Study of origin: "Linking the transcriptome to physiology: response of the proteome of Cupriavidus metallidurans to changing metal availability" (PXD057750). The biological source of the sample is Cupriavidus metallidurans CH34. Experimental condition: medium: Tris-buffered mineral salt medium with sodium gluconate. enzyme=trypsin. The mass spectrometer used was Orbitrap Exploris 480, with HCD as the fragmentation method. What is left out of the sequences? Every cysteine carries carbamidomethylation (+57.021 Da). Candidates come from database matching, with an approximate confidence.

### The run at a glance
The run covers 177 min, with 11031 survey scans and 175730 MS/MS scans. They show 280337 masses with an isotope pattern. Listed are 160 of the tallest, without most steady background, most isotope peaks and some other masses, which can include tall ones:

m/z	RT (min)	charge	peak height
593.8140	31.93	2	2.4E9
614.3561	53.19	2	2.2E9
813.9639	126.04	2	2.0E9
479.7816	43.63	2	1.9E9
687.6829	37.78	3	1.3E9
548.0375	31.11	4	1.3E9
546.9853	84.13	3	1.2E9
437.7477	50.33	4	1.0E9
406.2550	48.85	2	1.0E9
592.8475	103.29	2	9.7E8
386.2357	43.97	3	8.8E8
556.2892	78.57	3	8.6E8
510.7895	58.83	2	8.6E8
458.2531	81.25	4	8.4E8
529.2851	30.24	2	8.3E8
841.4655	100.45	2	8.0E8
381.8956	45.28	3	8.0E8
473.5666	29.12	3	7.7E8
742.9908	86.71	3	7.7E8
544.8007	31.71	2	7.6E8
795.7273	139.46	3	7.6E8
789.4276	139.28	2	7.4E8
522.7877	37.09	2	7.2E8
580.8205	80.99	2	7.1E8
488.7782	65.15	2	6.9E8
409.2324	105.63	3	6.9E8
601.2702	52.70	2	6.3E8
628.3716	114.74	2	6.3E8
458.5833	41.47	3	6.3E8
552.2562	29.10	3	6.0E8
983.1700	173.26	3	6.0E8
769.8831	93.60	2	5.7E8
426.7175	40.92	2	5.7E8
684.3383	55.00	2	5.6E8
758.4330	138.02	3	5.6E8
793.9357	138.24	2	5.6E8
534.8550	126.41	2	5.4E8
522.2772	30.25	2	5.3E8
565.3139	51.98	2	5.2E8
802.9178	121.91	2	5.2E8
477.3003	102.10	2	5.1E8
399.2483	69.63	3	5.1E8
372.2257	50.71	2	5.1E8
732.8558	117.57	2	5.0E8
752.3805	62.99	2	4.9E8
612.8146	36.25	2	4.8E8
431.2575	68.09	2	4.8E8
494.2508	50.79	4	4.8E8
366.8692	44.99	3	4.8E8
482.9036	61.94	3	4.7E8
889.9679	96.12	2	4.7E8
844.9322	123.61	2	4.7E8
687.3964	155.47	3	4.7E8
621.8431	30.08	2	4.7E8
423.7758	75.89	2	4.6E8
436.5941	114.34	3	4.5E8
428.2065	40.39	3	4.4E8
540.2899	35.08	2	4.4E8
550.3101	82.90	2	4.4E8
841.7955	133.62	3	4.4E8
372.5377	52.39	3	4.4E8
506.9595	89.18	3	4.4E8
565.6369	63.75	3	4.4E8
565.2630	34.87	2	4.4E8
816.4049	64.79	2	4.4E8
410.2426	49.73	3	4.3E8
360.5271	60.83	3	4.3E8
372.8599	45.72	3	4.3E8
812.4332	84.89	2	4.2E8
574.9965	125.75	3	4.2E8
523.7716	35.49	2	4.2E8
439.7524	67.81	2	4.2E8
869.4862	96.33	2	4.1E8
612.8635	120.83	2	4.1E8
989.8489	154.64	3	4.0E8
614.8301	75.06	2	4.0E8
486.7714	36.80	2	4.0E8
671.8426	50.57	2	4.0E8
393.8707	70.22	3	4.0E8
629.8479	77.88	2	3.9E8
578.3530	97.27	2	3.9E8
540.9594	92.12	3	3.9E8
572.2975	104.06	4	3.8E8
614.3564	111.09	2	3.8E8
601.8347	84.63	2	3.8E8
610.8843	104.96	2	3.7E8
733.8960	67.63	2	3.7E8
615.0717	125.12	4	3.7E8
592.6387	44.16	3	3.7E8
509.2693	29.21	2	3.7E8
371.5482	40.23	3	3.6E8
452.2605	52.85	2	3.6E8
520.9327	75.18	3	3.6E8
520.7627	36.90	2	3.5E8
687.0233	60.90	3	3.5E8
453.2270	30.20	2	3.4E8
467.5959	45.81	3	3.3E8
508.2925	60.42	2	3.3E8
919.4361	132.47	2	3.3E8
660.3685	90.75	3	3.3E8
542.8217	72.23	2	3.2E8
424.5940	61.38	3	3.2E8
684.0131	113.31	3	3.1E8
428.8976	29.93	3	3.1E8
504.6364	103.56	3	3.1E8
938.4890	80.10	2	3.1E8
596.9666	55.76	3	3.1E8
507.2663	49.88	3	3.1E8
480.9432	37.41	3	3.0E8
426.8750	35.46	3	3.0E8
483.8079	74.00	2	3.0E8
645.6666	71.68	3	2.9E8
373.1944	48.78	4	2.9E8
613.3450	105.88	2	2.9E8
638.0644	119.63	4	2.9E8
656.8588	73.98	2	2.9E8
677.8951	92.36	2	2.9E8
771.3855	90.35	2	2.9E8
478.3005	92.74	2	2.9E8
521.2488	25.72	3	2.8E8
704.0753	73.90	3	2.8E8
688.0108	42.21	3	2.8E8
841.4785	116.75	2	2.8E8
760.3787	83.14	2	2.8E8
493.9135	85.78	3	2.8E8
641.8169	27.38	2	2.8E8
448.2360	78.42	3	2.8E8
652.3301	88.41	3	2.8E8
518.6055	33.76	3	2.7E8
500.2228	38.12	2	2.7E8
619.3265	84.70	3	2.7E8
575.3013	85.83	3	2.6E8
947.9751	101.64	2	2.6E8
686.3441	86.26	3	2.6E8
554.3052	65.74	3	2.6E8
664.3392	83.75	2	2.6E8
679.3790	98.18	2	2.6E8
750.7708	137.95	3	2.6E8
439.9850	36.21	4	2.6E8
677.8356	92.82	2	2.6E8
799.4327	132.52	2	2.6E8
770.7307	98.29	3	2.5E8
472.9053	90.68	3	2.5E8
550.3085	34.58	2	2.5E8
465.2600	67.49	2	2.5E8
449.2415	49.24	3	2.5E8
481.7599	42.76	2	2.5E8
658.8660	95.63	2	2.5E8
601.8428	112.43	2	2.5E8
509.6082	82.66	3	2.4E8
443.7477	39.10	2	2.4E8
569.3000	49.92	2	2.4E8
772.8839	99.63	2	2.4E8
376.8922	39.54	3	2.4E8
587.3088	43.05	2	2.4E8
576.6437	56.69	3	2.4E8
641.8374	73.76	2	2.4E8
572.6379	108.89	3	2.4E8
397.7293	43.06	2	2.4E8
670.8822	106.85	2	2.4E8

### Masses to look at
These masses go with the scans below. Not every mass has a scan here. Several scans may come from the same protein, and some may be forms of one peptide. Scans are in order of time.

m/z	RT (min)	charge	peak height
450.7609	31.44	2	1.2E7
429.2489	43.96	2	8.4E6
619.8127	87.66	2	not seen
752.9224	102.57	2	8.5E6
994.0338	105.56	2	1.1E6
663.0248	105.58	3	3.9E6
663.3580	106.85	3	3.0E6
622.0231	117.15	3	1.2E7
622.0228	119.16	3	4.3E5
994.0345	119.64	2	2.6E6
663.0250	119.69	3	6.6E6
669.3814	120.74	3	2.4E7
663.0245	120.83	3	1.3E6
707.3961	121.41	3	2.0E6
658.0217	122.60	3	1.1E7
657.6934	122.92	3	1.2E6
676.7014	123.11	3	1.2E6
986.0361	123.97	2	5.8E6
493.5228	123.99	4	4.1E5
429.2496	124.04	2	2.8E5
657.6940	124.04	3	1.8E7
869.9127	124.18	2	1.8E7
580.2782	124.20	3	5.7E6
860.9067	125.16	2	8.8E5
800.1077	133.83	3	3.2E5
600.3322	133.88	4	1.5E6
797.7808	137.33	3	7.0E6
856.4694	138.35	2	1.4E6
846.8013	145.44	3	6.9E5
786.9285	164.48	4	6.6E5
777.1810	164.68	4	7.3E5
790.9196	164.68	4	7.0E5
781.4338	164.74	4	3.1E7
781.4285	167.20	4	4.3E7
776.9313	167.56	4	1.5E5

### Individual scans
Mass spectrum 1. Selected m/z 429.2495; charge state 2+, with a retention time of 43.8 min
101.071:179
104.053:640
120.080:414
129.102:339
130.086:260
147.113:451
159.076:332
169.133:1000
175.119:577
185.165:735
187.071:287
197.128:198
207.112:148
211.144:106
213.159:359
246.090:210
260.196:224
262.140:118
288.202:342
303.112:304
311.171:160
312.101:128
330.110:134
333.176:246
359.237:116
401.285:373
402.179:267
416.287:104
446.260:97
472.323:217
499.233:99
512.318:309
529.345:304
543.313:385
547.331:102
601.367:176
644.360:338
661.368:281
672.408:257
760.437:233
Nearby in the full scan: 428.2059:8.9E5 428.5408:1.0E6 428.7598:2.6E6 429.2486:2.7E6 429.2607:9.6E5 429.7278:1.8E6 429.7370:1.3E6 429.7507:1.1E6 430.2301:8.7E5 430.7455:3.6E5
Top hit: PVNMGVIK (prob. 99%)
Fragment ions:
104.053  imm. M
129.102  y(1)-H2O
130.086  y(1)-NH3
147.113  y(1)
169.133  a(2)
197.128  b(2)
260.196  y(2)
303.112  internal-NMG
311.171  b(3)
402.179  internal-VNMG
416.287  y(4)
499.233  b(5)
547.331  y(5)
661.368  y(6)
760.437  y(7)

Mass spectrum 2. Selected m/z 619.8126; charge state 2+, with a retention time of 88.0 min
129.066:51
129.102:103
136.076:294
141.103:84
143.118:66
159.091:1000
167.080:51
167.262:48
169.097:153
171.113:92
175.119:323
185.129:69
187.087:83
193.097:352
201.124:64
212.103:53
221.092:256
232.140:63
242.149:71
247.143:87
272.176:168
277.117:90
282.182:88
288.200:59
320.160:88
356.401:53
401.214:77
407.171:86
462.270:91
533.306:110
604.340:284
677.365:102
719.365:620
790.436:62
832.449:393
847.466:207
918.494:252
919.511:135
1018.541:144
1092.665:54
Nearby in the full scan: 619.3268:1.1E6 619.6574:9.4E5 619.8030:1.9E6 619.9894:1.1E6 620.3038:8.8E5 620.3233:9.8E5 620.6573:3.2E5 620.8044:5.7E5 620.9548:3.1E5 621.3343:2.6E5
Top hit: GYWIDAASSLR (prob. 99%)
Fragment ions:
136.076  imm. Y
159.091  imm. W
175.119  y(1)
193.097  a(2)
201.124  internal-SL
221.092  b(2)
288.200  y(2)
407.171  b(3)
462.270  y(4)
533.306  y(5)
604.340  y(6)
719.365  y(7)
832.449  y(8)
1018.541  y(9)

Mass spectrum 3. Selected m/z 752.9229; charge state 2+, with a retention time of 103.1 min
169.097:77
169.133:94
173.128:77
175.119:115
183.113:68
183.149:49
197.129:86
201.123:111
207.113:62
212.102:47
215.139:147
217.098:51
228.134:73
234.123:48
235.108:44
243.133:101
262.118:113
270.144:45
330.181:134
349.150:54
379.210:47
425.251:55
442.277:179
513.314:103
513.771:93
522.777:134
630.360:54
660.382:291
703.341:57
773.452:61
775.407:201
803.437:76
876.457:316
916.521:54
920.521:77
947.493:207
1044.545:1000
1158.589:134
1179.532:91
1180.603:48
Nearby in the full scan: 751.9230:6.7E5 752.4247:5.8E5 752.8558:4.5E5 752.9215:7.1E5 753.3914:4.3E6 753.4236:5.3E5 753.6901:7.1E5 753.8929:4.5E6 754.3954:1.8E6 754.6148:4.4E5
Top hit: ELLTQFGTLNAAVK (prob. 60%)
Fragment ions:
215.139  a(2)
243.133  b(2)
773.452  y(8)
920.521  y(9)

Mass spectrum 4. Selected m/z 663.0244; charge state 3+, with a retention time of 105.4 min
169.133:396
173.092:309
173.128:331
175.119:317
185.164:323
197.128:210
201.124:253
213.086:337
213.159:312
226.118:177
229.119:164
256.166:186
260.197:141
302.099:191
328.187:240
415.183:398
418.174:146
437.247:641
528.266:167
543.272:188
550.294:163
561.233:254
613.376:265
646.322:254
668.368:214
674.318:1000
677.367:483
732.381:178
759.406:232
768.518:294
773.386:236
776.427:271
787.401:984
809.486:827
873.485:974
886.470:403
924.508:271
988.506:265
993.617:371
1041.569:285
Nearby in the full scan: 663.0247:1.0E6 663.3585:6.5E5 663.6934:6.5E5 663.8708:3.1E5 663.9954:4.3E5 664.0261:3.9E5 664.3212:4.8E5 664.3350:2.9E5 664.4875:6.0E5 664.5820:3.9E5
Top hit: MKDDAIIVLDPVNM[+15.9949]GVIK (prob. 99%)
Fragment ions:
169.133  internal-PV-CO
185.164  internal-IV-CO
197.128  internal-PV
201.124  internal-LD-CO
213.086  internal-DP
213.159  internal-IV
229.119  internal-LD
260.197  y(2)
302.099  internal-DDA
328.187  internal-VLD
415.183  internal-DDAI
418.174  internal-VNM[+15.9949]G
437.247  y(8)++
561.233  b(5)
646.322  a(6)
674.318  b(6)
677.367  y(6)
759.406  y(7)-NH3
776.427  y(7)
787.401  b(7)
809.486  y(8)-CH4SO
873.485  y(8)
886.470  b(8)
988.506  y(9)

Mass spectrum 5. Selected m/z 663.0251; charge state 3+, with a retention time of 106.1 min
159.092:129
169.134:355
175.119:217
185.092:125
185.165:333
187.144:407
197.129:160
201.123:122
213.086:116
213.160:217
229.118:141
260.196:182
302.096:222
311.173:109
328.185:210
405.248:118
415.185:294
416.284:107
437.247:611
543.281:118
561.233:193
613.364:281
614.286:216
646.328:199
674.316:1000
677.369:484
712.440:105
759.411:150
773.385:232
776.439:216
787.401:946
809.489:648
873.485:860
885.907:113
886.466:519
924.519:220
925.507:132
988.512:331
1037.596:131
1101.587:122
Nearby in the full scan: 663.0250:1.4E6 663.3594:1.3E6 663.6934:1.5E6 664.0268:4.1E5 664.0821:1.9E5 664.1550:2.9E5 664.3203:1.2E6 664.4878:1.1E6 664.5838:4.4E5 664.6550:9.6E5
Same precursor as scan 4. Shared peaks include scan 4's b(7), b(8), y(2), y(6), y(7), y(8), y(8)++ and y(9).
Top hit: MKDDAIIVLDPVNM[+15.9949]GVIK (prob. 99%)
Fragment ions:
169.134  internal-PV-CO
185.092  internal-DP-CO
185.165  internal-IV-CO
197.129  internal-PV
201.123  internal-LD-CO
213.086  internal-DP
213.160  internal-IV
229.118  internal-LD
260.196  y(2)
302.096  internal-DDA
311.173  internal-PVN
328.185  internal-VLD
405.248  y(8)-CH4SO++
415.185  internal-DDAI
416.284  y(4)
437.247  y(8)++
561.233  b(5)
613.364  y(6)-CH4SO
674.316  b(6)
677.369  y(6)
759.411  y(7)-NH3
776.439  y(7)
787.401  b(7)
809.489  y(8)-CH4SO
873.485  y(8)
886.466  b(8)
924.519  y(9)-CH4SO
988.512  y(9)
1037.596  y(10)-CH4SO
1101.587  y(10)

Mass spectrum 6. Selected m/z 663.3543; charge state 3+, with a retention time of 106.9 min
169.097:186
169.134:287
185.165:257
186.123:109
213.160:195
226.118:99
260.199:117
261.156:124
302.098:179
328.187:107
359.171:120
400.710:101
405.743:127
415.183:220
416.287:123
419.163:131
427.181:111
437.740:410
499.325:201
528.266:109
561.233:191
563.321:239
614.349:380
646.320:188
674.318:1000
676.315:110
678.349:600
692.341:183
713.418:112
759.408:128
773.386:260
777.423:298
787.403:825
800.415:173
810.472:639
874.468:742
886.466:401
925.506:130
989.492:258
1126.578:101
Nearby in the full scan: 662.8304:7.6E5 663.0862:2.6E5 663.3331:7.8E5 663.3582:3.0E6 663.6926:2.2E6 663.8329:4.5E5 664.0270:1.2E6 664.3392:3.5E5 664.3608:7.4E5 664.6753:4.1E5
Against scan 5, this peptide measures about 0.99 Da heavier. The peaks in common include scan 5's b(5), b(6), b(7), b(8), y(2) and y(4). Shifted by that mass, divided by the ion's charge: that scan's y(6) to 678.349, y(7) to 777.423, y(8) to 874.468, y(8)++ to 437.740, y(9) to 989.492.
Top hit: MKDDAIIVLDPVN[+0.9840]M[+15.9949]GVIK (prob. 99%)
Fragment ions:
185.165  internal-IV-CO
213.160  internal-IV
260.199  y(2)
302.098  internal-DDA
328.187  internal-VLD
405.743  y(8)-CH4SO++
415.183  internal-DDAI
416.287  y(4)
419.163  internal-VN[+0.9840]M[+15.9949]G
427.181  internal-DPVN[+0.9840]
437.740  y(8)++
499.325  y(5)-CH4SO
561.233  b(5)
563.321  y(5)
614.349  y(6)-CH4SO
646.320  a(6)
674.318  b(6)
678.349  y(6)
713.418  y(7)-CH4SO
759.408  a(7)
777.423  y(7)
787.403  b(7)
810.472  y(8)-CH4SO
874.468  y(8)
886.466  b(8)
989.492  y(9)

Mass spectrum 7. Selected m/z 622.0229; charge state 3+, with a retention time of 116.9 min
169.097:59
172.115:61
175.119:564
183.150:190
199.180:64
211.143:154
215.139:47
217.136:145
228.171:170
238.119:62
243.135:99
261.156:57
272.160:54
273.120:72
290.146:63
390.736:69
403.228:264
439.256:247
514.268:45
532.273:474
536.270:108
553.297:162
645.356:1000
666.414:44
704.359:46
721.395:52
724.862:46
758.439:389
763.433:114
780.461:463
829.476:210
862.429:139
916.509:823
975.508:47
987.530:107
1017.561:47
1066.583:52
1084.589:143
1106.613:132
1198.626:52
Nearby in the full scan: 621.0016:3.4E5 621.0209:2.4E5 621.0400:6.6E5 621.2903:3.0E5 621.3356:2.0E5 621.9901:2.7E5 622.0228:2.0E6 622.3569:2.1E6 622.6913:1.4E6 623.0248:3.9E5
Top hit: VKPLLDNPASAILEIDR (prob. 99%)
Fragment ions:
169.097  internal-PA
175.119  y(1)
211.143  b(2)-NH3
215.139  internal-LE-CO
228.171  b(2)
243.135  internal-LE
272.160  internal-SAI
273.120  y(2)-NH3
290.146  y(2)
390.736  b(7)++
403.228  y(3)
439.256  b(8)++
514.268  y(4)-H2O
532.273  y(4)
553.297  internal-PLLDN
645.356  y(5)
666.414  b(6)
758.439  y(6)
763.433  b(7)-NH3
780.461  b(7)
829.476  y(7)
916.509  y(8)
987.530  y(9)
1017.561  b(10)-H2O
1066.583  y(10)-H2O
1084.589  y(10)
1106.613  b(11)
1198.626  y(11)

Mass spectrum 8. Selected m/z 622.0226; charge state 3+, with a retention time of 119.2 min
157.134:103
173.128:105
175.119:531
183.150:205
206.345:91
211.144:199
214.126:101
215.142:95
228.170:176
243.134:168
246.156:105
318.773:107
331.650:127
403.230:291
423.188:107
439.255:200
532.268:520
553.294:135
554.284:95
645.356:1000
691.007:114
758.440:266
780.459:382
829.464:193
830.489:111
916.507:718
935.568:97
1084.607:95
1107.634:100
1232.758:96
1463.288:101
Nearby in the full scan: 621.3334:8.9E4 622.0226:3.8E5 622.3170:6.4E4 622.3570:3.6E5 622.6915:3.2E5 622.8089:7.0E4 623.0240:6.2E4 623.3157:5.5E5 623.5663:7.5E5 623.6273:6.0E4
The same precursor as scan 7, but 2 min later. Shared peaks include that scan's b(8)++, y(1), y(3), y(4), y(5), y(6), y(8) and y(10).
Top hit: VKPLLDNPASAILEIDR (prob. 99%)
Fragment ions:
175.119  y(1)
211.144  b(2)-NH3
228.170  b(2)
243.134  internal-LE
403.230  y(3)
439.255  b(8)++
532.268  y(4)
553.294  internal-PLLDN
645.356  y(5)
758.440  y(6)
780.459  b(7)
916.507  y(8)
1084.607  y(10)

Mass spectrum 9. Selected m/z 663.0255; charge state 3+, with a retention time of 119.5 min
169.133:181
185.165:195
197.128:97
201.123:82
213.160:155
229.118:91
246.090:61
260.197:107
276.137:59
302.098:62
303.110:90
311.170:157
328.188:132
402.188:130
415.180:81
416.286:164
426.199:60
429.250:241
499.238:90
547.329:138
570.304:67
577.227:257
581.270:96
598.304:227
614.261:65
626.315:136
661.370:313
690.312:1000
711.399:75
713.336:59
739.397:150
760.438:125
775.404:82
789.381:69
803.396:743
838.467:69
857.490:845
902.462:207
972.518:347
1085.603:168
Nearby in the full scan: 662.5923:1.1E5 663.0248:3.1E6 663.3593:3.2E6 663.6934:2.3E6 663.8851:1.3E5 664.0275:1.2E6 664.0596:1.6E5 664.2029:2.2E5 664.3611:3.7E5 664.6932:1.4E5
Against scan 1, this peptide measures about 1129.57 Da heavier. Recurring here: scan 1's y(2), y(4), y(5), y(6) and y(7).
Top hit: M[+15.9949]KDDAIIVLDPVNMGVIK (prob. 99%)
Fragment ions:
169.133  internal-PV-CO
185.165  internal-IV-CO
197.128  internal-PV
201.123  internal-LD-CO
213.160  internal-IV
229.118  internal-LD
246.090  internal-NM
260.197  y(2)
276.137  b(2)
302.098  internal-DDA
303.110  internal-NMG
311.170  internal-PVN
328.188  internal-VLD
415.180  internal-DDAI
416.286  y(4)
426.199  internal-DPVN
429.250  y(8)++
547.329  y(5)
577.227  b(5)
598.304  internal-PVNMGV
626.315  b(6)-CH4SO
661.370  y(6)
690.312  b(6)
739.397  b(7)-CH4SO
760.438  y(7)
775.404  a(7)
803.396  b(7)
838.467  b(8)-CH4SO
857.490  y(8)
902.462  b(8)
972.518  y(9)
1085.603  y(10)

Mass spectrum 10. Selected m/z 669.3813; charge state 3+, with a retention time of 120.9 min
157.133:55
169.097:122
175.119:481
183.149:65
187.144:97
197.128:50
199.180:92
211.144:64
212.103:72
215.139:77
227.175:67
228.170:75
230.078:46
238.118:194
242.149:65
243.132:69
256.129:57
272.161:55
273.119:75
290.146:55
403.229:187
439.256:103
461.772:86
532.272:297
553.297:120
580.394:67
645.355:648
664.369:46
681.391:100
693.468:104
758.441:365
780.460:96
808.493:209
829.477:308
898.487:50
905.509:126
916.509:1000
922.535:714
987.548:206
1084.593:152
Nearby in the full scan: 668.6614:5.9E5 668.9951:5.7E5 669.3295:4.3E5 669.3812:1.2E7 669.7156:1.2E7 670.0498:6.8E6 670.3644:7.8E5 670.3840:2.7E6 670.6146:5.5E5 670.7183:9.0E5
Against scan 7, this peptide measures about 142.08 Da heavier. Shared peaks include that scan's y(3), y(4), y(5), y(6), y(7), y(8), y(9) and y(10). Moved by the same mass, divided by the ion's charge: that scan's b(6) to 808.493 (b(8) here), b(7) to 922.535 (b(9) here), b(7)++ to 461.772 (b(9)++ here).
Top hit: AAVKPLLDNPASAILEIDR (prob. 99%)
Fragment ions:
169.097  internal-PA
175.119  y(1)
183.149  internal-PL-CO
199.180  internal-LL-CO
211.144  internal-PL
212.103  internal-NP
215.139  internal-LE-CO
227.175  internal-LL
228.170  internal-VK
230.078  internal-DN
238.118  internal-PAS-H2O
242.149  b(3)
243.132  internal-LE
256.129  internal-PAS
272.161  internal-SAI
273.119  y(2)-NH3
290.146  y(2)
403.229  y(3)
439.256  internal-PLLD
461.772  b(9)++
532.272  y(4)
553.297  internal-PLLDN
645.355  y(5)
681.391  b(14)++
693.468  b(7)
758.441  y(6)
808.493  b(8)
829.477  y(7)
905.509  b(9)-NH3
916.509  y(8)
922.535  b(9)
987.548  y(9)
1084.593  y(10)

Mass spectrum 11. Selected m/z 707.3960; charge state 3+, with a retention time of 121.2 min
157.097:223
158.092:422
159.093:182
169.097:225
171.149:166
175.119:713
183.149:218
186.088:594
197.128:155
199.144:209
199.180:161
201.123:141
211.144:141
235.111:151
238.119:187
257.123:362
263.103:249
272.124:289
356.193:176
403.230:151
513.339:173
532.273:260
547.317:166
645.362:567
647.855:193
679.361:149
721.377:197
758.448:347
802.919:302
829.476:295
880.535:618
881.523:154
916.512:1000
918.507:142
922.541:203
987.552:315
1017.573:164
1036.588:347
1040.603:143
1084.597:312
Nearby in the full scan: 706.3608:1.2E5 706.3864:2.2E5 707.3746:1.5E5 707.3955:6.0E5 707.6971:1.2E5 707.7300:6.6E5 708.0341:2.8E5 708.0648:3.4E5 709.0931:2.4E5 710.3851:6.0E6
Relative to scan 10, the neutral mass is about 114.04 Da heavier. The peaks in common include that scan's y(3), y(4), y(5), y(6), y(7), y(8), y(9) and y(10). Shifted by that mass: scan 10's b(3) to 356.193 (b(4) here), b(8) to 922.541 (b(9) here), b(9) to 1036.588 (b(10) here).
Top hit: NAAVKPLLDNPASAILEIDR (prob. 99%)
Fragment ions:
158.092  a(2)
169.097  internal-PA
175.119  y(1)
183.149  internal-PL-CO
186.088  b(2)
211.144  internal-PL
257.123  b(3)
356.193  b(4)
403.230  y(3)
532.273  y(4)
645.362  y(5)
758.448  y(6)
829.476  y(7)
916.512  y(8)
922.541  b(9)
987.552  y(9)
1036.588  b(10)
1084.597  y(10)

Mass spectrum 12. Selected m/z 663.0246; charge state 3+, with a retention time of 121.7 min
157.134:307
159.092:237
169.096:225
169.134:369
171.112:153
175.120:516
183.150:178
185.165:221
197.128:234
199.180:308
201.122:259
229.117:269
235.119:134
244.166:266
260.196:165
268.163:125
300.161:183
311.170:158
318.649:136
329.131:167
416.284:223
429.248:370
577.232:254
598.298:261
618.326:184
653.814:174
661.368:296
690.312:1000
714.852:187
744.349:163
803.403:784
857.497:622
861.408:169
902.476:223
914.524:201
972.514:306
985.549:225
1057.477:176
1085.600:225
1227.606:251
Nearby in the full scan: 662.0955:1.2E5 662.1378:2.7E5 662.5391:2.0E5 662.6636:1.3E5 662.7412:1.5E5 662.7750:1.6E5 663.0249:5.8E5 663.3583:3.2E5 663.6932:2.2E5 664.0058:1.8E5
The same precursor as scan 9, but 2 min later. Shared peaks include scan 9's b(8), y(2), y(4), y(6), y(8), y(8)++, y(9) and y(10).
Top hit: M[+15.9949]KDDAIIVLDPVNMGVIK (prob. 99%)
Fragment ions:
169.134  internal-PV-CO
197.128  internal-PV
201.122  internal-LD-CO
229.117  internal-LD
260.196  y(2)
311.170  internal-PVN
416.284  y(4)
429.248  y(8)++
577.232  b(5)
598.298  internal-PVNMGV
661.368  y(6)
690.312  b(6)
803.403  b(7)
857.497  y(8)
902.476  b(8)
972.514  y(9)
1085.600  y(10)

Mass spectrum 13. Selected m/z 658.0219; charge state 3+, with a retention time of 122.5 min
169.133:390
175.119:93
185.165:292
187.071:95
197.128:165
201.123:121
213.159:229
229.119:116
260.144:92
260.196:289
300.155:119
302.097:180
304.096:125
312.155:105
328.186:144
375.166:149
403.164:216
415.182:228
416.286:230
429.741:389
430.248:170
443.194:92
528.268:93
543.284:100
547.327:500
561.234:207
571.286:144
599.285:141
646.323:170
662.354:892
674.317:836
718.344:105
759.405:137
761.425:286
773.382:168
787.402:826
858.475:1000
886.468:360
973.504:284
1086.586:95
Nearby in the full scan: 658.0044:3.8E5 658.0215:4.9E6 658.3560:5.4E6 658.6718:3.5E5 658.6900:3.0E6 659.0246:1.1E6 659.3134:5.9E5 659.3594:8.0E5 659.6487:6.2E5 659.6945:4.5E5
Compared with scan 6, the neutral mass is about 16.00 Da lighter. Shared peaks include that scan's b(5), b(6), b(7), b(8), y(2) and y(4). Shifted by that mass, divided by the ion's charge: scan 6's y(5) to 547.327, y(6) to 662.354, y(7) to 761.425, y(8) to 858.475, y(8)++ to 429.741.
Top hit: MKDDAIIVLDPVN[+0.9840]MGVIK (prob. 99%)
Fragment ions:
169.133  internal-PV-CO
185.165  internal-IV-CO
187.071  internal-DA
197.128  internal-PV
201.123  internal-LD-CO
213.159  internal-IV
229.119  internal-LD
260.144  b(2)
260.196  y(2)
300.155  internal-DAI
302.097  internal-DDA
304.096  internal-N[+0.9840]MG
312.155  internal-DPV
328.186  internal-VLD
375.166  b(3)
403.164  internal-VN[+0.9840]MG
415.182  internal-DDAI
416.286  y(4)
429.741  y(8)++
443.194  internal-PVN[+0.9840]M
547.327  y(5)
561.234  b(5)
599.285  internal-PVN[+0.9840]MGV
646.323  a(6)
662.354  y(6)
674.317  b(6)
759.405  a(7)
761.425  y(7)
787.402  b(7)
858.475  y(8)
886.468  b(8)
973.504  y(9)
1086.586  y(10)

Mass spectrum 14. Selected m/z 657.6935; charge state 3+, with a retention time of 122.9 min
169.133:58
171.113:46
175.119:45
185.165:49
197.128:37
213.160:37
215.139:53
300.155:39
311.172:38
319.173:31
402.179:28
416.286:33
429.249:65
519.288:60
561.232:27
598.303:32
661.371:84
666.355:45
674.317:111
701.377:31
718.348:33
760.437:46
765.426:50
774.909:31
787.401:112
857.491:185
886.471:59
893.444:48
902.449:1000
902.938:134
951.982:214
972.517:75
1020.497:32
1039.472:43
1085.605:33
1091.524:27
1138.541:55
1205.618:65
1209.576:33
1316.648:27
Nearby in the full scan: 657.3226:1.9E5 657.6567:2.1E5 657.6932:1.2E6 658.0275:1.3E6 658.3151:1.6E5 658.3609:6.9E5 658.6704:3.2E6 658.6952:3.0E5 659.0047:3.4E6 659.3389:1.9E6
Against scan 13, the neutral mass is about 0.99 Da lighter. Shared peaks include that scan's b(5), b(6), b(7), b(8) and y(4). Shifted by that mass, divided by the ion's charge: scan 13's y(6) to 661.371, y(7) to 760.437, y(8) to 857.491, y(8)++ to 429.249, y(9) to 972.517.
Top hit: MKDDAIIVLDPVNMGVIK (prob. 99%)
Fragment ions:
300.155  internal-DAI
311.172  internal-PVN
402.179  internal-VNMG
416.286  y(4)
429.249  y(8)++
561.232  b(5)
598.303  internal-PVNMGV
661.371  y(6)
674.317  b(6)
760.437  y(7)
787.401  b(7)
857.491  y(8)
886.471  b(8)
972.517  y(9)
1085.605  y(10)

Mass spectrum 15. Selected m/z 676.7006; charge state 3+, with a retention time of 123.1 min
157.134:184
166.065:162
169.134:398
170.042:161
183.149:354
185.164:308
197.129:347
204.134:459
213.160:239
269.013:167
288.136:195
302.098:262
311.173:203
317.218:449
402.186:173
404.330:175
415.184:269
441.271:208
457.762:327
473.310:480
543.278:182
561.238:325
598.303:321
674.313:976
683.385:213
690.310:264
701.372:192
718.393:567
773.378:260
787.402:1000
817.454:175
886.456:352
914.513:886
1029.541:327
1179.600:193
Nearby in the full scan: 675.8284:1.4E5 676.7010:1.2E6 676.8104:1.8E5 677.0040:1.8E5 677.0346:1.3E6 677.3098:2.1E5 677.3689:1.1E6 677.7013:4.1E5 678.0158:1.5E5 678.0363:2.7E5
Top hit: unassigned

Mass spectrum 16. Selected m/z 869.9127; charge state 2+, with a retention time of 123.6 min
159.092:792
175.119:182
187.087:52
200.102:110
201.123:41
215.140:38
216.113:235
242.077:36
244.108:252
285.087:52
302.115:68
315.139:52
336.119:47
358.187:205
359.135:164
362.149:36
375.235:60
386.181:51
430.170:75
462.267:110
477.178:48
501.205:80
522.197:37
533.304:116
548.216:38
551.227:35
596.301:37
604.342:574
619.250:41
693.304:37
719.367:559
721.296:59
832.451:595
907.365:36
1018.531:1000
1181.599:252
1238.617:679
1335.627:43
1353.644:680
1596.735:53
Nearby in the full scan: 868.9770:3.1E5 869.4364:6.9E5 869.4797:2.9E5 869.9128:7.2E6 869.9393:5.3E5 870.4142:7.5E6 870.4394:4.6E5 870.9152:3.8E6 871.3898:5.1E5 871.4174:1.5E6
Relative to scan 2, the neutral mass is about 500.20 Da heavier. The peaks in common include scan 2's y(1), y(4), y(5), y(6), y(7), y(8) and y(9). Shifted by that mass: that scan's b(2) to 721.296 (b(7) here), b(3) to 907.365 (b(8) here).
Top hit: AAGWN[+0.9840]GYWIDAASSLR (prob. 99%)
Fragment ions:
159.092  imm. W
175.119  y(1)
200.102  b(3)
201.123  internal-SL
216.113  internal-GW-CO
244.108  internal-GW
302.115  internal-WN[+0.9840]
336.119  internal-N[+0.9840]GY
358.187  a(4)
359.135  internal-GWN[+0.9840]
375.235  y(3)
386.181  b(4)
430.170  internal-AGWN[+0.9840]
462.267  y(4)
501.205  b(5)
522.197  internal-WN[+0.9840]GY
533.304  y(5)
604.342  y(6)
719.367  y(7)
721.296  b(7)
832.451  y(8)
907.365  b(8)
1018.531  y(9)
1181.599  y(10)
1238.617  y(11)
1335.627  y(12)-H2O
1353.644  y(12)
1596.735  y(14)

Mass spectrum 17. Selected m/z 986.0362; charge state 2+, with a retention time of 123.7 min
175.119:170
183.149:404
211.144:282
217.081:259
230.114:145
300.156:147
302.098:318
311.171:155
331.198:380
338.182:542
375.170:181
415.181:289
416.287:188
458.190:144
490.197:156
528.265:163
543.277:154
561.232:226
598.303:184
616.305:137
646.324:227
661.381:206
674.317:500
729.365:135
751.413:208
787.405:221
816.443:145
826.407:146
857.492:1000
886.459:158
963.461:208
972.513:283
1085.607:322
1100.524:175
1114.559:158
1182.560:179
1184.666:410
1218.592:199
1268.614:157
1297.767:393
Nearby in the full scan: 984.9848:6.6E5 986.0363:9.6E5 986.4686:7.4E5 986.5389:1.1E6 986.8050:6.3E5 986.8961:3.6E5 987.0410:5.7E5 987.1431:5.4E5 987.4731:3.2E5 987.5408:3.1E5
The same neutral mass as scan 14, at another charge. The peaks in common include that scan's b(6), b(7), b(8), y(4), y(6), y(8), y(9) and y(10).
Top hit: MKDDAIIVLDPVNMGVIK (prob. 99%)
Fragment ions:
300.156  internal-DAI
302.098  internal-DDA
311.171  internal-PVN
375.170  b(3)
415.181  internal-DDAI
416.287  y(4)
490.197  b(4)
561.232  b(5)
598.303  internal-PVNMGV
646.324  a(6)
661.381  y(6)
674.317  b(6)
787.405  b(7)
857.492  y(8)
886.459  b(8)
972.513  y(9)
1085.607  y(10)
1114.559  b(10)
1184.666  y(11)
1297.767  y(12)

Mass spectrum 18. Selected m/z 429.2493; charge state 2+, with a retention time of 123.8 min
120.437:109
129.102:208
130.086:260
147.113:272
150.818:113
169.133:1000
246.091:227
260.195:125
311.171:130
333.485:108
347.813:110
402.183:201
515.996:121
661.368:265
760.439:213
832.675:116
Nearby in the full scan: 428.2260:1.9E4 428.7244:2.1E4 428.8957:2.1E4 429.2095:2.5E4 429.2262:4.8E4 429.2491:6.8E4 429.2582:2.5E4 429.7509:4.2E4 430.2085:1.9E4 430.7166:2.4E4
The same precursor as scan 1, but 80 min later. Shared peaks include that scan's b(3), y(1), y(2), y(6) and y(7).
Top hit: PVNMGVIK (prob. 99%)
Fragment ions:
129.102  y(1)-H2O
130.086  y(1)-NH3
147.113  y(1)
169.133  a(2)
246.091  internal-NM
260.195  y(2)
311.171  b(3)
402.183  internal-VNMG
661.368  y(6)
760.439  y(7)

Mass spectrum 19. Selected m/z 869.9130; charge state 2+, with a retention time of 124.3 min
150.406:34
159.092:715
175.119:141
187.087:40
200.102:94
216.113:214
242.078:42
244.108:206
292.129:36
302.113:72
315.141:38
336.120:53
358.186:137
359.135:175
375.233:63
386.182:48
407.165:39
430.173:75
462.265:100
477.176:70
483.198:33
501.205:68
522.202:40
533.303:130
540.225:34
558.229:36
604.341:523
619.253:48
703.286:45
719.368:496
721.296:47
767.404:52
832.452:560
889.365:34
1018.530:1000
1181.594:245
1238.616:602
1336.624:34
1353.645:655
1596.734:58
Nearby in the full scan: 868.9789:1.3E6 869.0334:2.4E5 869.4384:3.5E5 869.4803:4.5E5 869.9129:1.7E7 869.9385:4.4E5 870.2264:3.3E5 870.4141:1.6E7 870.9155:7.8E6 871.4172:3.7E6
The same precursor as scan 16. Recurring here: scan 16's y(6), y(7), y(8), y(9), y(10), y(11), y(12) and y(14).
Top hit: AAGWN[+0.9840]GYWIDAASSLR (prob. 99%)
Fragment ions:
159.092  imm. W
175.119  y(1)
200.102  b(3)
216.113  internal-GW-CO
244.108  internal-GW
302.113  internal-WN[+0.9840]
336.120  internal-N[+0.9840]GY
358.186  a(4)
359.135  internal-GWN[+0.9840]
375.233  y(3)
386.182  b(4)
430.173  internal-AGWN[+0.9840]
462.265  y(4)
483.198  b(5)-H2O
501.205  b(5)
533.303  y(5)
540.225  b(6)-H2O
558.229  b(6)
604.341  y(6)
703.286  b(7)-H2O
719.368  y(7)
721.296  b(7)
832.452  y(8)
889.365  b(8)-H2O
1018.530  y(9)
1181.594  y(10)
1238.616  y(11)
1336.624  y(12)-NH3
1353.645  y(12)
1596.734  y(14)

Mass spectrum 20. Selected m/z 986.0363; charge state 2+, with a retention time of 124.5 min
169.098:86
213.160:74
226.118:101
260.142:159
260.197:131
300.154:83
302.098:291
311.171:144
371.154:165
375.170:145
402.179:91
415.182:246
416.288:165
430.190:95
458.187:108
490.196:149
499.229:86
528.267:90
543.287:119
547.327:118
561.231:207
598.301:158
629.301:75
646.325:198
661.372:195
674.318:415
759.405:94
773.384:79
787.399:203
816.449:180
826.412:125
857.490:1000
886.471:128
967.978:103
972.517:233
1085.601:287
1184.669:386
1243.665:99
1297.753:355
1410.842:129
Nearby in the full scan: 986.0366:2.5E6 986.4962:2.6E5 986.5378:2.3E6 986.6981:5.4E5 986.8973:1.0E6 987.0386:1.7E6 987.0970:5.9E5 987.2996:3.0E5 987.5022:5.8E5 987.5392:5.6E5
The same precursor as scan 17. The peaks in common include scan 17's b(8), y(4), y(6), y(8), y(9), y(10), y(11) and y(12).
Top hit: MKDDAIIVLDPVNMGVIK (prob. 99%)
Fragment ions:
213.160  internal-IV
260.142  b(2)
260.197  y(2)
300.154  internal-DAI
302.098  internal-DDA
311.171  internal-PVN
375.170  b(3)
402.179  internal-VNMG
415.182  internal-DDAI
416.288  y(4)
430.190  internal-KDDA
490.196  b(4)
499.229  internal-PVNMG
547.327  y(5)
561.231  b(5)
598.301  internal-PVNMGV
646.325  a(6)
661.372  y(6)
674.318  b(6)
759.405  a(7)
787.399  b(7)
857.490  y(8)
886.471  b(8)
972.517  y(9)
1085.601  y(10)
1184.669  y(11)
1297.753  y(12)
1410.842  y(13)

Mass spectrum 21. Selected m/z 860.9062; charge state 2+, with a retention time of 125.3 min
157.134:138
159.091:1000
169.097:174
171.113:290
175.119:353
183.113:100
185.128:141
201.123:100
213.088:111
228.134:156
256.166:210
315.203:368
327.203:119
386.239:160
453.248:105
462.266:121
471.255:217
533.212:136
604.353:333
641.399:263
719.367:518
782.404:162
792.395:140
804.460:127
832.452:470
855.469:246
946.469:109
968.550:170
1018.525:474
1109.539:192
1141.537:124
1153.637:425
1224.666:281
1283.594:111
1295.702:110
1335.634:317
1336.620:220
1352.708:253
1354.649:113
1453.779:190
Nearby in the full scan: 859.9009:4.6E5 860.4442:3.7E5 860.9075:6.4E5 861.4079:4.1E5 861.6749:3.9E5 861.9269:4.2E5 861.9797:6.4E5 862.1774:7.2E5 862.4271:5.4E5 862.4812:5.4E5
Top hit: AAGWN[-17.0265]GYWIDAASSLR (prob. 40%)
Fragment ions:
159.091  imm. W
175.119  y(1)
462.266  y(4)
719.367  y(7)
832.452  y(8)
1018.525  y(9)
1335.634  y(12)

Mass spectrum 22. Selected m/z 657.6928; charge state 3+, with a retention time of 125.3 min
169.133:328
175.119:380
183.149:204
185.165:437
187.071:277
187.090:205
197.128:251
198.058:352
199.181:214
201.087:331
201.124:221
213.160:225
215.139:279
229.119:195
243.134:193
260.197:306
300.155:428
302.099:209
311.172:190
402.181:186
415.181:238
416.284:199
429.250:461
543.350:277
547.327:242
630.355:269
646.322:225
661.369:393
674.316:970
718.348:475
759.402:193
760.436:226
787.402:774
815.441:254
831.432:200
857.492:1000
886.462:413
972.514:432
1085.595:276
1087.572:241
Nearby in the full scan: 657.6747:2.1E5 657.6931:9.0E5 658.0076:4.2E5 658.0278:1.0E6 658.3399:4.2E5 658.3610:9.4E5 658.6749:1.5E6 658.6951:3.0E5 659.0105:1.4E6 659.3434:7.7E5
The same neutral mass as scan 17, in a different charge state, but 2 min later. The peaks in common include scan 17's b(6), b(7), b(8), y(4), y(6), y(8), y(9) and y(10).
Top hit: MKDDAIIVLDPVNMGVIK (prob. 99%)
Fragment ions:
169.133  internal-PV-CO
185.165  internal-IV-CO
187.071  internal-DA
197.128  internal-PV
201.124  internal-LD-CO
213.160  internal-IV
229.119  internal-LD
260.197  y(2)
300.155  internal-DAI
302.099  internal-DDA
311.172  internal-PVN
402.181  internal-VNMG
415.181  internal-DDAI
416.284  y(4)
429.250  y(8)++
547.327  y(5)
646.322  a(6)
661.369  y(6)
674.316  b(6)
759.402  a(7)
760.436  y(7)
787.402  b(7)
857.492  y(8)
886.462  b(8)
972.514  y(9)
1085.595  y(10)

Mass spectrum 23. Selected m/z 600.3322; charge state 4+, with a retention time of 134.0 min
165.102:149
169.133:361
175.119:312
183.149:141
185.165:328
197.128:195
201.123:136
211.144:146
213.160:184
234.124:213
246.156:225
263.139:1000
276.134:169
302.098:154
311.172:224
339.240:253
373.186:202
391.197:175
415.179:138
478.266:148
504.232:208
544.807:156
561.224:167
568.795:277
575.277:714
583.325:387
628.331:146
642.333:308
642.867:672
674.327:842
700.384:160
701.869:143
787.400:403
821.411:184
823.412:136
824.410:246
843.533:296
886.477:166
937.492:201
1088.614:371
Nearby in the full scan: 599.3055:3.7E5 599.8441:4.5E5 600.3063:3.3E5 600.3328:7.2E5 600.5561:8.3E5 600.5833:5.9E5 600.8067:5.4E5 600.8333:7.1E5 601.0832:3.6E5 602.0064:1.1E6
Relative to scan 14, the neutral mass is about 427.24 Da heavier. Shared peaks include scan 14's b(5), b(6), b(7) and b(8). Moved by the same mass, divided by the ion's charge: scan 14's y(4) to 843.533 (y(8) here), y(6) to 1088.614 (y(10) here), y(8)++ to 642.867 (y(12)++ here).
Top hit: MKDDAIIVLDPVNMGVIKDALK (prob. 90%)
Fragment ions:
302.098  internal-DDA
311.172  internal-PVN
415.179  internal-DDAI
544.807  y(10)++
561.224  b(5)
642.867  y(12)++
674.327  b(6)
700.384  y(13)++
787.400  b(7)
843.533  y(8)
886.477  b(8)
1088.614  y(10)

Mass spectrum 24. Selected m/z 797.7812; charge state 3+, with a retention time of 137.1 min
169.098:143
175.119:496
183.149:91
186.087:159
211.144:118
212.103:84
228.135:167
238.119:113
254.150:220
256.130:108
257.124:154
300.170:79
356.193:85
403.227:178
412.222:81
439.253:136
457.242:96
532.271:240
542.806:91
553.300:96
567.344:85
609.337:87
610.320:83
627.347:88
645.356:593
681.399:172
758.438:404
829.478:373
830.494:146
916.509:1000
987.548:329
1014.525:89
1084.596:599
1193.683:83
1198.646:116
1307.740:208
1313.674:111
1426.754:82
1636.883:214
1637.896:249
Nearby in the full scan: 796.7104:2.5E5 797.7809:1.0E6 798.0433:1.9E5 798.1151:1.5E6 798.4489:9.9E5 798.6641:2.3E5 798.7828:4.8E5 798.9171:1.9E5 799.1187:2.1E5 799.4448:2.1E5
Compared with scan 11, this peptide measures about 271.16 Da heavier. Recurring here: that scan's y(3), y(4), y(5), y(6), y(7), y(8), y(9) and y(10). Shifted by that mass: scan 11's b(2) to 457.242 (b(5) here), b(4) to 627.347 (b(7) here), b(9) to 1193.683 (b(12) here), b(10) to 1307.740 (b(13) here).
Top hit: GTLNAAVKPLLDNPASAILEIDR (prob. 99%)
Fragment ions:
169.098  internal-PA
175.119  y(1)
183.149  internal-PL-CO
186.087  internal-NA
211.144  internal-PL
212.103  internal-NP
228.135  internal-LN
238.119  internal-PAS-H2O
254.150  b(3)-H2O
256.130  internal-PAS
257.124  internal-NAA
356.193  internal-NAAV
403.227  y(3)
439.253  internal-PLLD
457.242  b(5)
532.271  y(4)
542.806  y(10)++
553.300  internal-PLLDN
609.337  b(7)-H2O
610.320  b(7)-NH3
627.347  b(7)
645.356  y(5)
758.438  y(6)
829.478  y(7)
916.509  y(8)
987.548  y(9)
1084.596  y(10)
1193.683  b(12)
1198.646  y(11)
1307.740  b(13)
1313.674  y(12)
1426.754  y(13)
1636.883  y(15)
1637.896  y(15) M+1

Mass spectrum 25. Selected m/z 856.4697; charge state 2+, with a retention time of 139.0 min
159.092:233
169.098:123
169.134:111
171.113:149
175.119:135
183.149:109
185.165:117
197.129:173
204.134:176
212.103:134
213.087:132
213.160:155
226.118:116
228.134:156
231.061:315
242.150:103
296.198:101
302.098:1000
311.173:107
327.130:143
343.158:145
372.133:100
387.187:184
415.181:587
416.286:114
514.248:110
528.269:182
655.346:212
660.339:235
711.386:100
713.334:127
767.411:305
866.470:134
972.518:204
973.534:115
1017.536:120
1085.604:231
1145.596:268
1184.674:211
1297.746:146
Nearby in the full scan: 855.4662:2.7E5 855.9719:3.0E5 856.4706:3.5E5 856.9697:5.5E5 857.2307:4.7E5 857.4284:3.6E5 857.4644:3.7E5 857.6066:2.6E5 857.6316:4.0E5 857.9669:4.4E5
Compared with scan 22, the neutral mass is about 259.13 Da lighter. Shared peaks include scan 22's y(4), y(9) and y(10). Shifted by that mass: that scan's b(6) to 415.181 (b(4) here), b(7) to 528.269 (b(5) here).
Top hit: DDAIIVLDPVNMGVIK (prob. 90%)
Fragment ions:
231.061  b(2)
302.098  b(3)
311.173  internal-PVN
387.187  a(4)
415.181  b(4)
416.286  y(4)
528.269  b(5)
972.518  y(9)
1085.604  y(10)
1184.674  y(11)
1297.746  y(12)

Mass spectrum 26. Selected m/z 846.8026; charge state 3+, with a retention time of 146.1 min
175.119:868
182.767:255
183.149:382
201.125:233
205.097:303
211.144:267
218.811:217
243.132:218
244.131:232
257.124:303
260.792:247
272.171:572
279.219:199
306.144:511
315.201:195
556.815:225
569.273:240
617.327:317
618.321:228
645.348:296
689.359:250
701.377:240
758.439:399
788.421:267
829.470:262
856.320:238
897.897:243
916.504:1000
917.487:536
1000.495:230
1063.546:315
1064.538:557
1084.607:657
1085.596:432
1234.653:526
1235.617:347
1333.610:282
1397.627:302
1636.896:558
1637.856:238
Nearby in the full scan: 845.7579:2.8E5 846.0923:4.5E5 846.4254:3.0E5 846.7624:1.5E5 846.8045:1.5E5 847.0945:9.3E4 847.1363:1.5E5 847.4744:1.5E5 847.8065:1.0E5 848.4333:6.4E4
Relative to scan 24, this peptide measures about 147.06 Da heavier. Shared peaks include that scan's y(1), y(5), y(6), y(7), y(8), y(10) and y(15).
Top hit: FGTLNAAVKPLLDNPASAILEIDR (prob. 90%)
Fragment ions:
175.119  y(1)
205.097  b(2)
257.124  internal-NAA
306.144  b(3)
645.348  y(5)
758.439  y(6)
829.470  y(7)
916.504  y(8)
1084.607  y(10)
1636.896  y(15)

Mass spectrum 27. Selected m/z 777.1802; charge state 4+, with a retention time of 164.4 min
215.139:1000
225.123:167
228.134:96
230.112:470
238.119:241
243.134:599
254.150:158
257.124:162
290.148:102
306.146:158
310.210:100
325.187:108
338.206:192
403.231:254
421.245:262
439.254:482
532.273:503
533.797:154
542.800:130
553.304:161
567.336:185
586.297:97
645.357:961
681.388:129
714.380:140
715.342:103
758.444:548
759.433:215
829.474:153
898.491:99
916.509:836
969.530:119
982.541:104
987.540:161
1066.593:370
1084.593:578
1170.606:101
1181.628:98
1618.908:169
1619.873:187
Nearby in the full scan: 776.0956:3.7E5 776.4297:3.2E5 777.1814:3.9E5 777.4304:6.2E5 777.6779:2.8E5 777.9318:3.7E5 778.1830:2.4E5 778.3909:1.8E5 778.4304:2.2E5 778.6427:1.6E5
Top hit: ELLTQFGTLNAAVKPLLDN[-17.0265]PASAILEIDR (prob. 30%); alternatively ELLTQFGTLN[-17.0265]AAVKPLLDNPASAILEIDR (prob. 5%)
The fragments leave the site open.
Fragment ions, taking the likeliest candidate:
215.139  a(2)
225.123  b(2)-H2O
228.134  internal-LN
230.112  internal-TQ
243.134  b(2)
257.124  internal-NAA
290.148  y(2)
306.146  internal-FGT
338.206  b(3)-H2O
403.231  y(3)
439.254  b(4)-H2O
532.273  y(4)
533.797  y(10)-H2O++
542.800  y(10)++
645.357  y(5)
714.380  b(6)-H2O
758.444  y(6)
829.474  y(7)
898.491  y(8)-H2O
916.509  y(8)
969.530  y(9)-H2O
987.540  y(9)
1066.593  y(10)-H2O
1084.593  y(10)
1170.606  b(11)-H2O
1181.628  y(11)
1619.873  y(15)

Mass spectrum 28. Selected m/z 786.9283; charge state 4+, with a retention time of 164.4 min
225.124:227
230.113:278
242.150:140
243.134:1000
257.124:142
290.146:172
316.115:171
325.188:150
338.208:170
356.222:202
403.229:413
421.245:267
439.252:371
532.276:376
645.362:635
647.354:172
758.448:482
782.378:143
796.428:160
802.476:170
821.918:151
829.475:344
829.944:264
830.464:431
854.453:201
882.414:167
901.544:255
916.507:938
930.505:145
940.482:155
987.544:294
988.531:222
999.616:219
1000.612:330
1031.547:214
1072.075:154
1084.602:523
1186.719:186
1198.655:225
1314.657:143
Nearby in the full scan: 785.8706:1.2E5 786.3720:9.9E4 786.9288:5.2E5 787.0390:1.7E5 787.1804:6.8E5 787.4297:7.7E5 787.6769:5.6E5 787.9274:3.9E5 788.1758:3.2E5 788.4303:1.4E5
Top hit: ELLTQFGTLNAAVKPLLDNPASAILEIDR with a sodium ion in place of a proton (+21.982 Da); the site is not settled (prob. 40%)
Fragment ions:
225.124  b(2)-H2O
230.113  internal-TQ
242.150  internal-AAV
243.134  b(2)
257.124  internal-NAA
290.146  y(2)
338.208  b(3)-H2O
356.222  b(3)
403.229  y(3)
439.252  b(4)-H2O
532.276  y(4)
645.362  y(5)
758.448  y(6)
829.475  y(7)
829.944  y(15)++
916.507  y(8)
930.505  y(26)+++
987.544  y(9)
1084.602  y(10)
1198.655  y(11)

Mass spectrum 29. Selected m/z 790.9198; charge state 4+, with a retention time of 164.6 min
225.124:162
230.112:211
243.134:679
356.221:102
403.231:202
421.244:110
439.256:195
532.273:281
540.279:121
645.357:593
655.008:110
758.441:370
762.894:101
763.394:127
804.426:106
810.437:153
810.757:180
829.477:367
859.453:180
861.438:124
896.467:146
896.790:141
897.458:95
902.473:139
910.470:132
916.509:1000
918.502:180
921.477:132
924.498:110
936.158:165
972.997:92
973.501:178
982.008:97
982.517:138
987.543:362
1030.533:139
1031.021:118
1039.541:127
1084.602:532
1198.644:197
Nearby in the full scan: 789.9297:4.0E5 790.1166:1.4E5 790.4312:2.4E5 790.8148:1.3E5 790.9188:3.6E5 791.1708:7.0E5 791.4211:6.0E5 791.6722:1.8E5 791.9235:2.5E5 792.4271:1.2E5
Top hit: no confident match

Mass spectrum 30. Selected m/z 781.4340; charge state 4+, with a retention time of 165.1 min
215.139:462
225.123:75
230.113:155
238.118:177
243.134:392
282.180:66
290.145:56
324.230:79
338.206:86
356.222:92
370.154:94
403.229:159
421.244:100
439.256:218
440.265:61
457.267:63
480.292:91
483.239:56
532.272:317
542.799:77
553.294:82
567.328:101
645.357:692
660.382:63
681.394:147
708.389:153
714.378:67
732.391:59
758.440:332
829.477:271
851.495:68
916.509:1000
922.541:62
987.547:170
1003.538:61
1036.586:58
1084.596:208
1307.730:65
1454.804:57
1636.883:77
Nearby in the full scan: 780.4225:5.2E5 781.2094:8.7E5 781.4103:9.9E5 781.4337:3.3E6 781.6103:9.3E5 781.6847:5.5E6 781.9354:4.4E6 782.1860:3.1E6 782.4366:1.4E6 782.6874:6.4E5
Relative to scan 26, this peptide measures about 584.32 Da heavier. The peaks in common include that scan's y(5), y(6), y(7), y(8), y(10) and y(15).
Top hit: ELLTQFGTLNAAVKPLLDNPASAILEIDR (prob. 99%)
Fragment ions:
215.139  a(2)
225.123  b(2)-H2O
230.113  internal-TQ
243.134  b(2)
290.145  y(2)
324.230  internal-PLL
338.206  b(3)-H2O
356.222  b(3)
403.229  y(3)
439.256  b(4)-H2O
457.267  b(4)
532.272  y(4)
542.799  y(10)++
553.294  internal-PLLDN
645.357  y(5)
714.378  b(6)-H2O
732.391  b(6)
758.440  y(6)
829.477  y(7)
916.509  y(8)
987.547  y(9)
1003.538  b(9)
1084.596  y(10)
1636.883  y(15)

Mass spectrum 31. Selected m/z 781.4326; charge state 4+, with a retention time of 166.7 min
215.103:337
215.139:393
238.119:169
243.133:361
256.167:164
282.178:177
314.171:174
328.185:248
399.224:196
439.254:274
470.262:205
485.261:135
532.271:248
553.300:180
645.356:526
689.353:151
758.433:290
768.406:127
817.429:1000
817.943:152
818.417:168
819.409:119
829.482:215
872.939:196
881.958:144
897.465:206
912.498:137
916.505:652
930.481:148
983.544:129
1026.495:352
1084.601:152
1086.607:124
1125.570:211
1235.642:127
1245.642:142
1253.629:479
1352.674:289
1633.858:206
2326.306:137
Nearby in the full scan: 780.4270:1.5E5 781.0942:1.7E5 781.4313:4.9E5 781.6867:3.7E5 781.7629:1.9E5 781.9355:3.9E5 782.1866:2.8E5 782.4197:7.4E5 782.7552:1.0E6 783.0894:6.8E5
The same precursor as scan 30, but 2 min later. Shared peaks include scan 30's b(2), y(4), y(5), y(6), y(7), y(8) and y(10).
Top hit: ELLTQFGTLNAAVKPLLDNPASAILEIDR (prob. 90%)
Fragment ions:
215.139  a(2)
243.133  b(2)
314.171  y(5)-H2O++
439.254  b(4)-H2O
532.271  y(4)
553.300  internal-PLLDN
645.356  y(5)
758.433  y(6)
829.482  y(7)
916.505  y(8)
1084.601  y(10)
Probable second peptide in the scan: DVLAALEPALVQVEEAAHSLNR/3 at m/z 782.42, with b(2) 215.103, b(3) 328.185, b(4) 399.224, b(5) 470.262, y(7) 768.406, y(9) 1026.495, y(15) 1633.858

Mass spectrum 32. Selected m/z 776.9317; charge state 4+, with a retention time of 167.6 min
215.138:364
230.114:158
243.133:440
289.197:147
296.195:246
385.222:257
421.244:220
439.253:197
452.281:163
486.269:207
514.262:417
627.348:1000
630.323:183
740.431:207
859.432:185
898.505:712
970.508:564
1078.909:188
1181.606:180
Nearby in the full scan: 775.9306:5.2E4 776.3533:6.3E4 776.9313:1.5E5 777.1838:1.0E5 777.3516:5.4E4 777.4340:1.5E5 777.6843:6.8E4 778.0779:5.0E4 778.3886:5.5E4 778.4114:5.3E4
Top hit: ELLTQFGTLNAAVKPLLDNPASAILEID[-18.0106]R (prob. 35%)
Fragment ions:
215.138  a(2)
230.114  internal-TQ
243.133  b(2)
385.222  y(3)
439.253  b(4)-H2O
514.262  y(4)
627.348  y(5)
740.431  y(6)
898.505  y(8)

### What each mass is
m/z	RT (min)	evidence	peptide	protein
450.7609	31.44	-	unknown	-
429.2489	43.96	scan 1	PVNMGVIK	asd
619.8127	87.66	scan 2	GYWIDAASSLR	asd
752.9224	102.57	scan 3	ELLTQFGTLNAAVK (uncertain)	asd, if the peptide is right
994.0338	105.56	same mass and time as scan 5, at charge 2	MKDDAIIVLDPVNM[+15.9949]GVIK	asd
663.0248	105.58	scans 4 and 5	MKDDAIIVLDPVNM[+15.9949]GVIK	asd
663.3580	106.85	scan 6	MKDDAIIVLDPVN[+0.9840]M[+15.9949]GVIK	asd
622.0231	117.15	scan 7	VKPLLDNPASAILEIDR	asd
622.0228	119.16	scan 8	VKPLLDNPASAILEIDR	asd
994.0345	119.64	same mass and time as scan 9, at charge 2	M[+15.9949]KDDAIIVLDPVNMGVIK	asd
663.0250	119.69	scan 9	M[+15.9949]KDDAIIVLDPVNMGVIK	asd
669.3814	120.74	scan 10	AAVKPLLDNPASAILEIDR	asd
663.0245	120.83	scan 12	M[+15.9949]KDDAIIVLDPVNMGVIK	asd
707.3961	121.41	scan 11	NAAVKPLLDNPASAILEIDR	asd
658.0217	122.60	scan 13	MKDDAIIVLDPVN[+0.9840]MGVIK	asd
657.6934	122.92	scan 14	MKDDAIIVLDPVNMGVIK	asd
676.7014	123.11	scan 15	unknown	-
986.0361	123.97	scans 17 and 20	MKDDAIIVLDPVNMGVIK	asd
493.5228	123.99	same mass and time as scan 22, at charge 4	MKDDAIIVLDPVNMGVIK	asd
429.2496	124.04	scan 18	PVNMGVIK	asd
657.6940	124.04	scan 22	MKDDAIIVLDPVNMGVIK	asd
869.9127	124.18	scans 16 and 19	AAGWN[+0.9840]GYWIDAASSLR	asd
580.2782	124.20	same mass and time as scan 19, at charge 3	AAGWN[+0.9840]GYWIDAASSLR	asd
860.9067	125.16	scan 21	AAGWN[-17.0265]GYWIDAASSLR (only a guess)	asd, if the peptide is right
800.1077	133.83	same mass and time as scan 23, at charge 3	MKDDAIIVLDPVNMGVIKDALK	asd
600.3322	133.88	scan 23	MKDDAIIVLDPVNMGVIKDALK	asd
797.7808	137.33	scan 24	GTLNAAVKPLLDNPASAILEIDR	asd
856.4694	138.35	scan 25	DDAIIVLDPVNMGVIK	asd
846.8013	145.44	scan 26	FGTLNAAVKPLLDNPASAILEIDR	asd
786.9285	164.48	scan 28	ELLTQFGTLNAAVKPLLDNPASAILEIDR with a sodium ion in place of a proton (+21.982 Da) (unlocalised) (only a guess)	asd, if the peptide is right
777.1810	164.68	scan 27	ELLTQFGTLNAAVKPLLDN[-17.0265]PASAILEIDR (only a guess)	asd, if the peptide is right
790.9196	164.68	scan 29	unknown	-
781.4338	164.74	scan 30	ELLTQFGTLNAAVKPLLDNPASAILEIDR	asd
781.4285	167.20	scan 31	ELLTQFGTLNAAVKPLLDNPASAILEIDR	asd
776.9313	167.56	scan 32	ELLTQFGTLNAAVKPLLDNPASAILEID[-18.0106]R (only a guess)	asd, if the peptide is right

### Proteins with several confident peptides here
- Scans 1, 2, 4, 5, 6, 7, 8, 9, 10, 11, 12, 13, 14, 16, 17, 18, 19, 20, 22, 23, 24, 25, 26, 30 and 31: 12 peptides of Aspartate-semialdehyde dehydrogenase (asd, Q1LKH8). These scans cover residues 86-123 and 173-201 of its 378 residues. Scans 3, 21, 27, 28 and 32 may belong here too.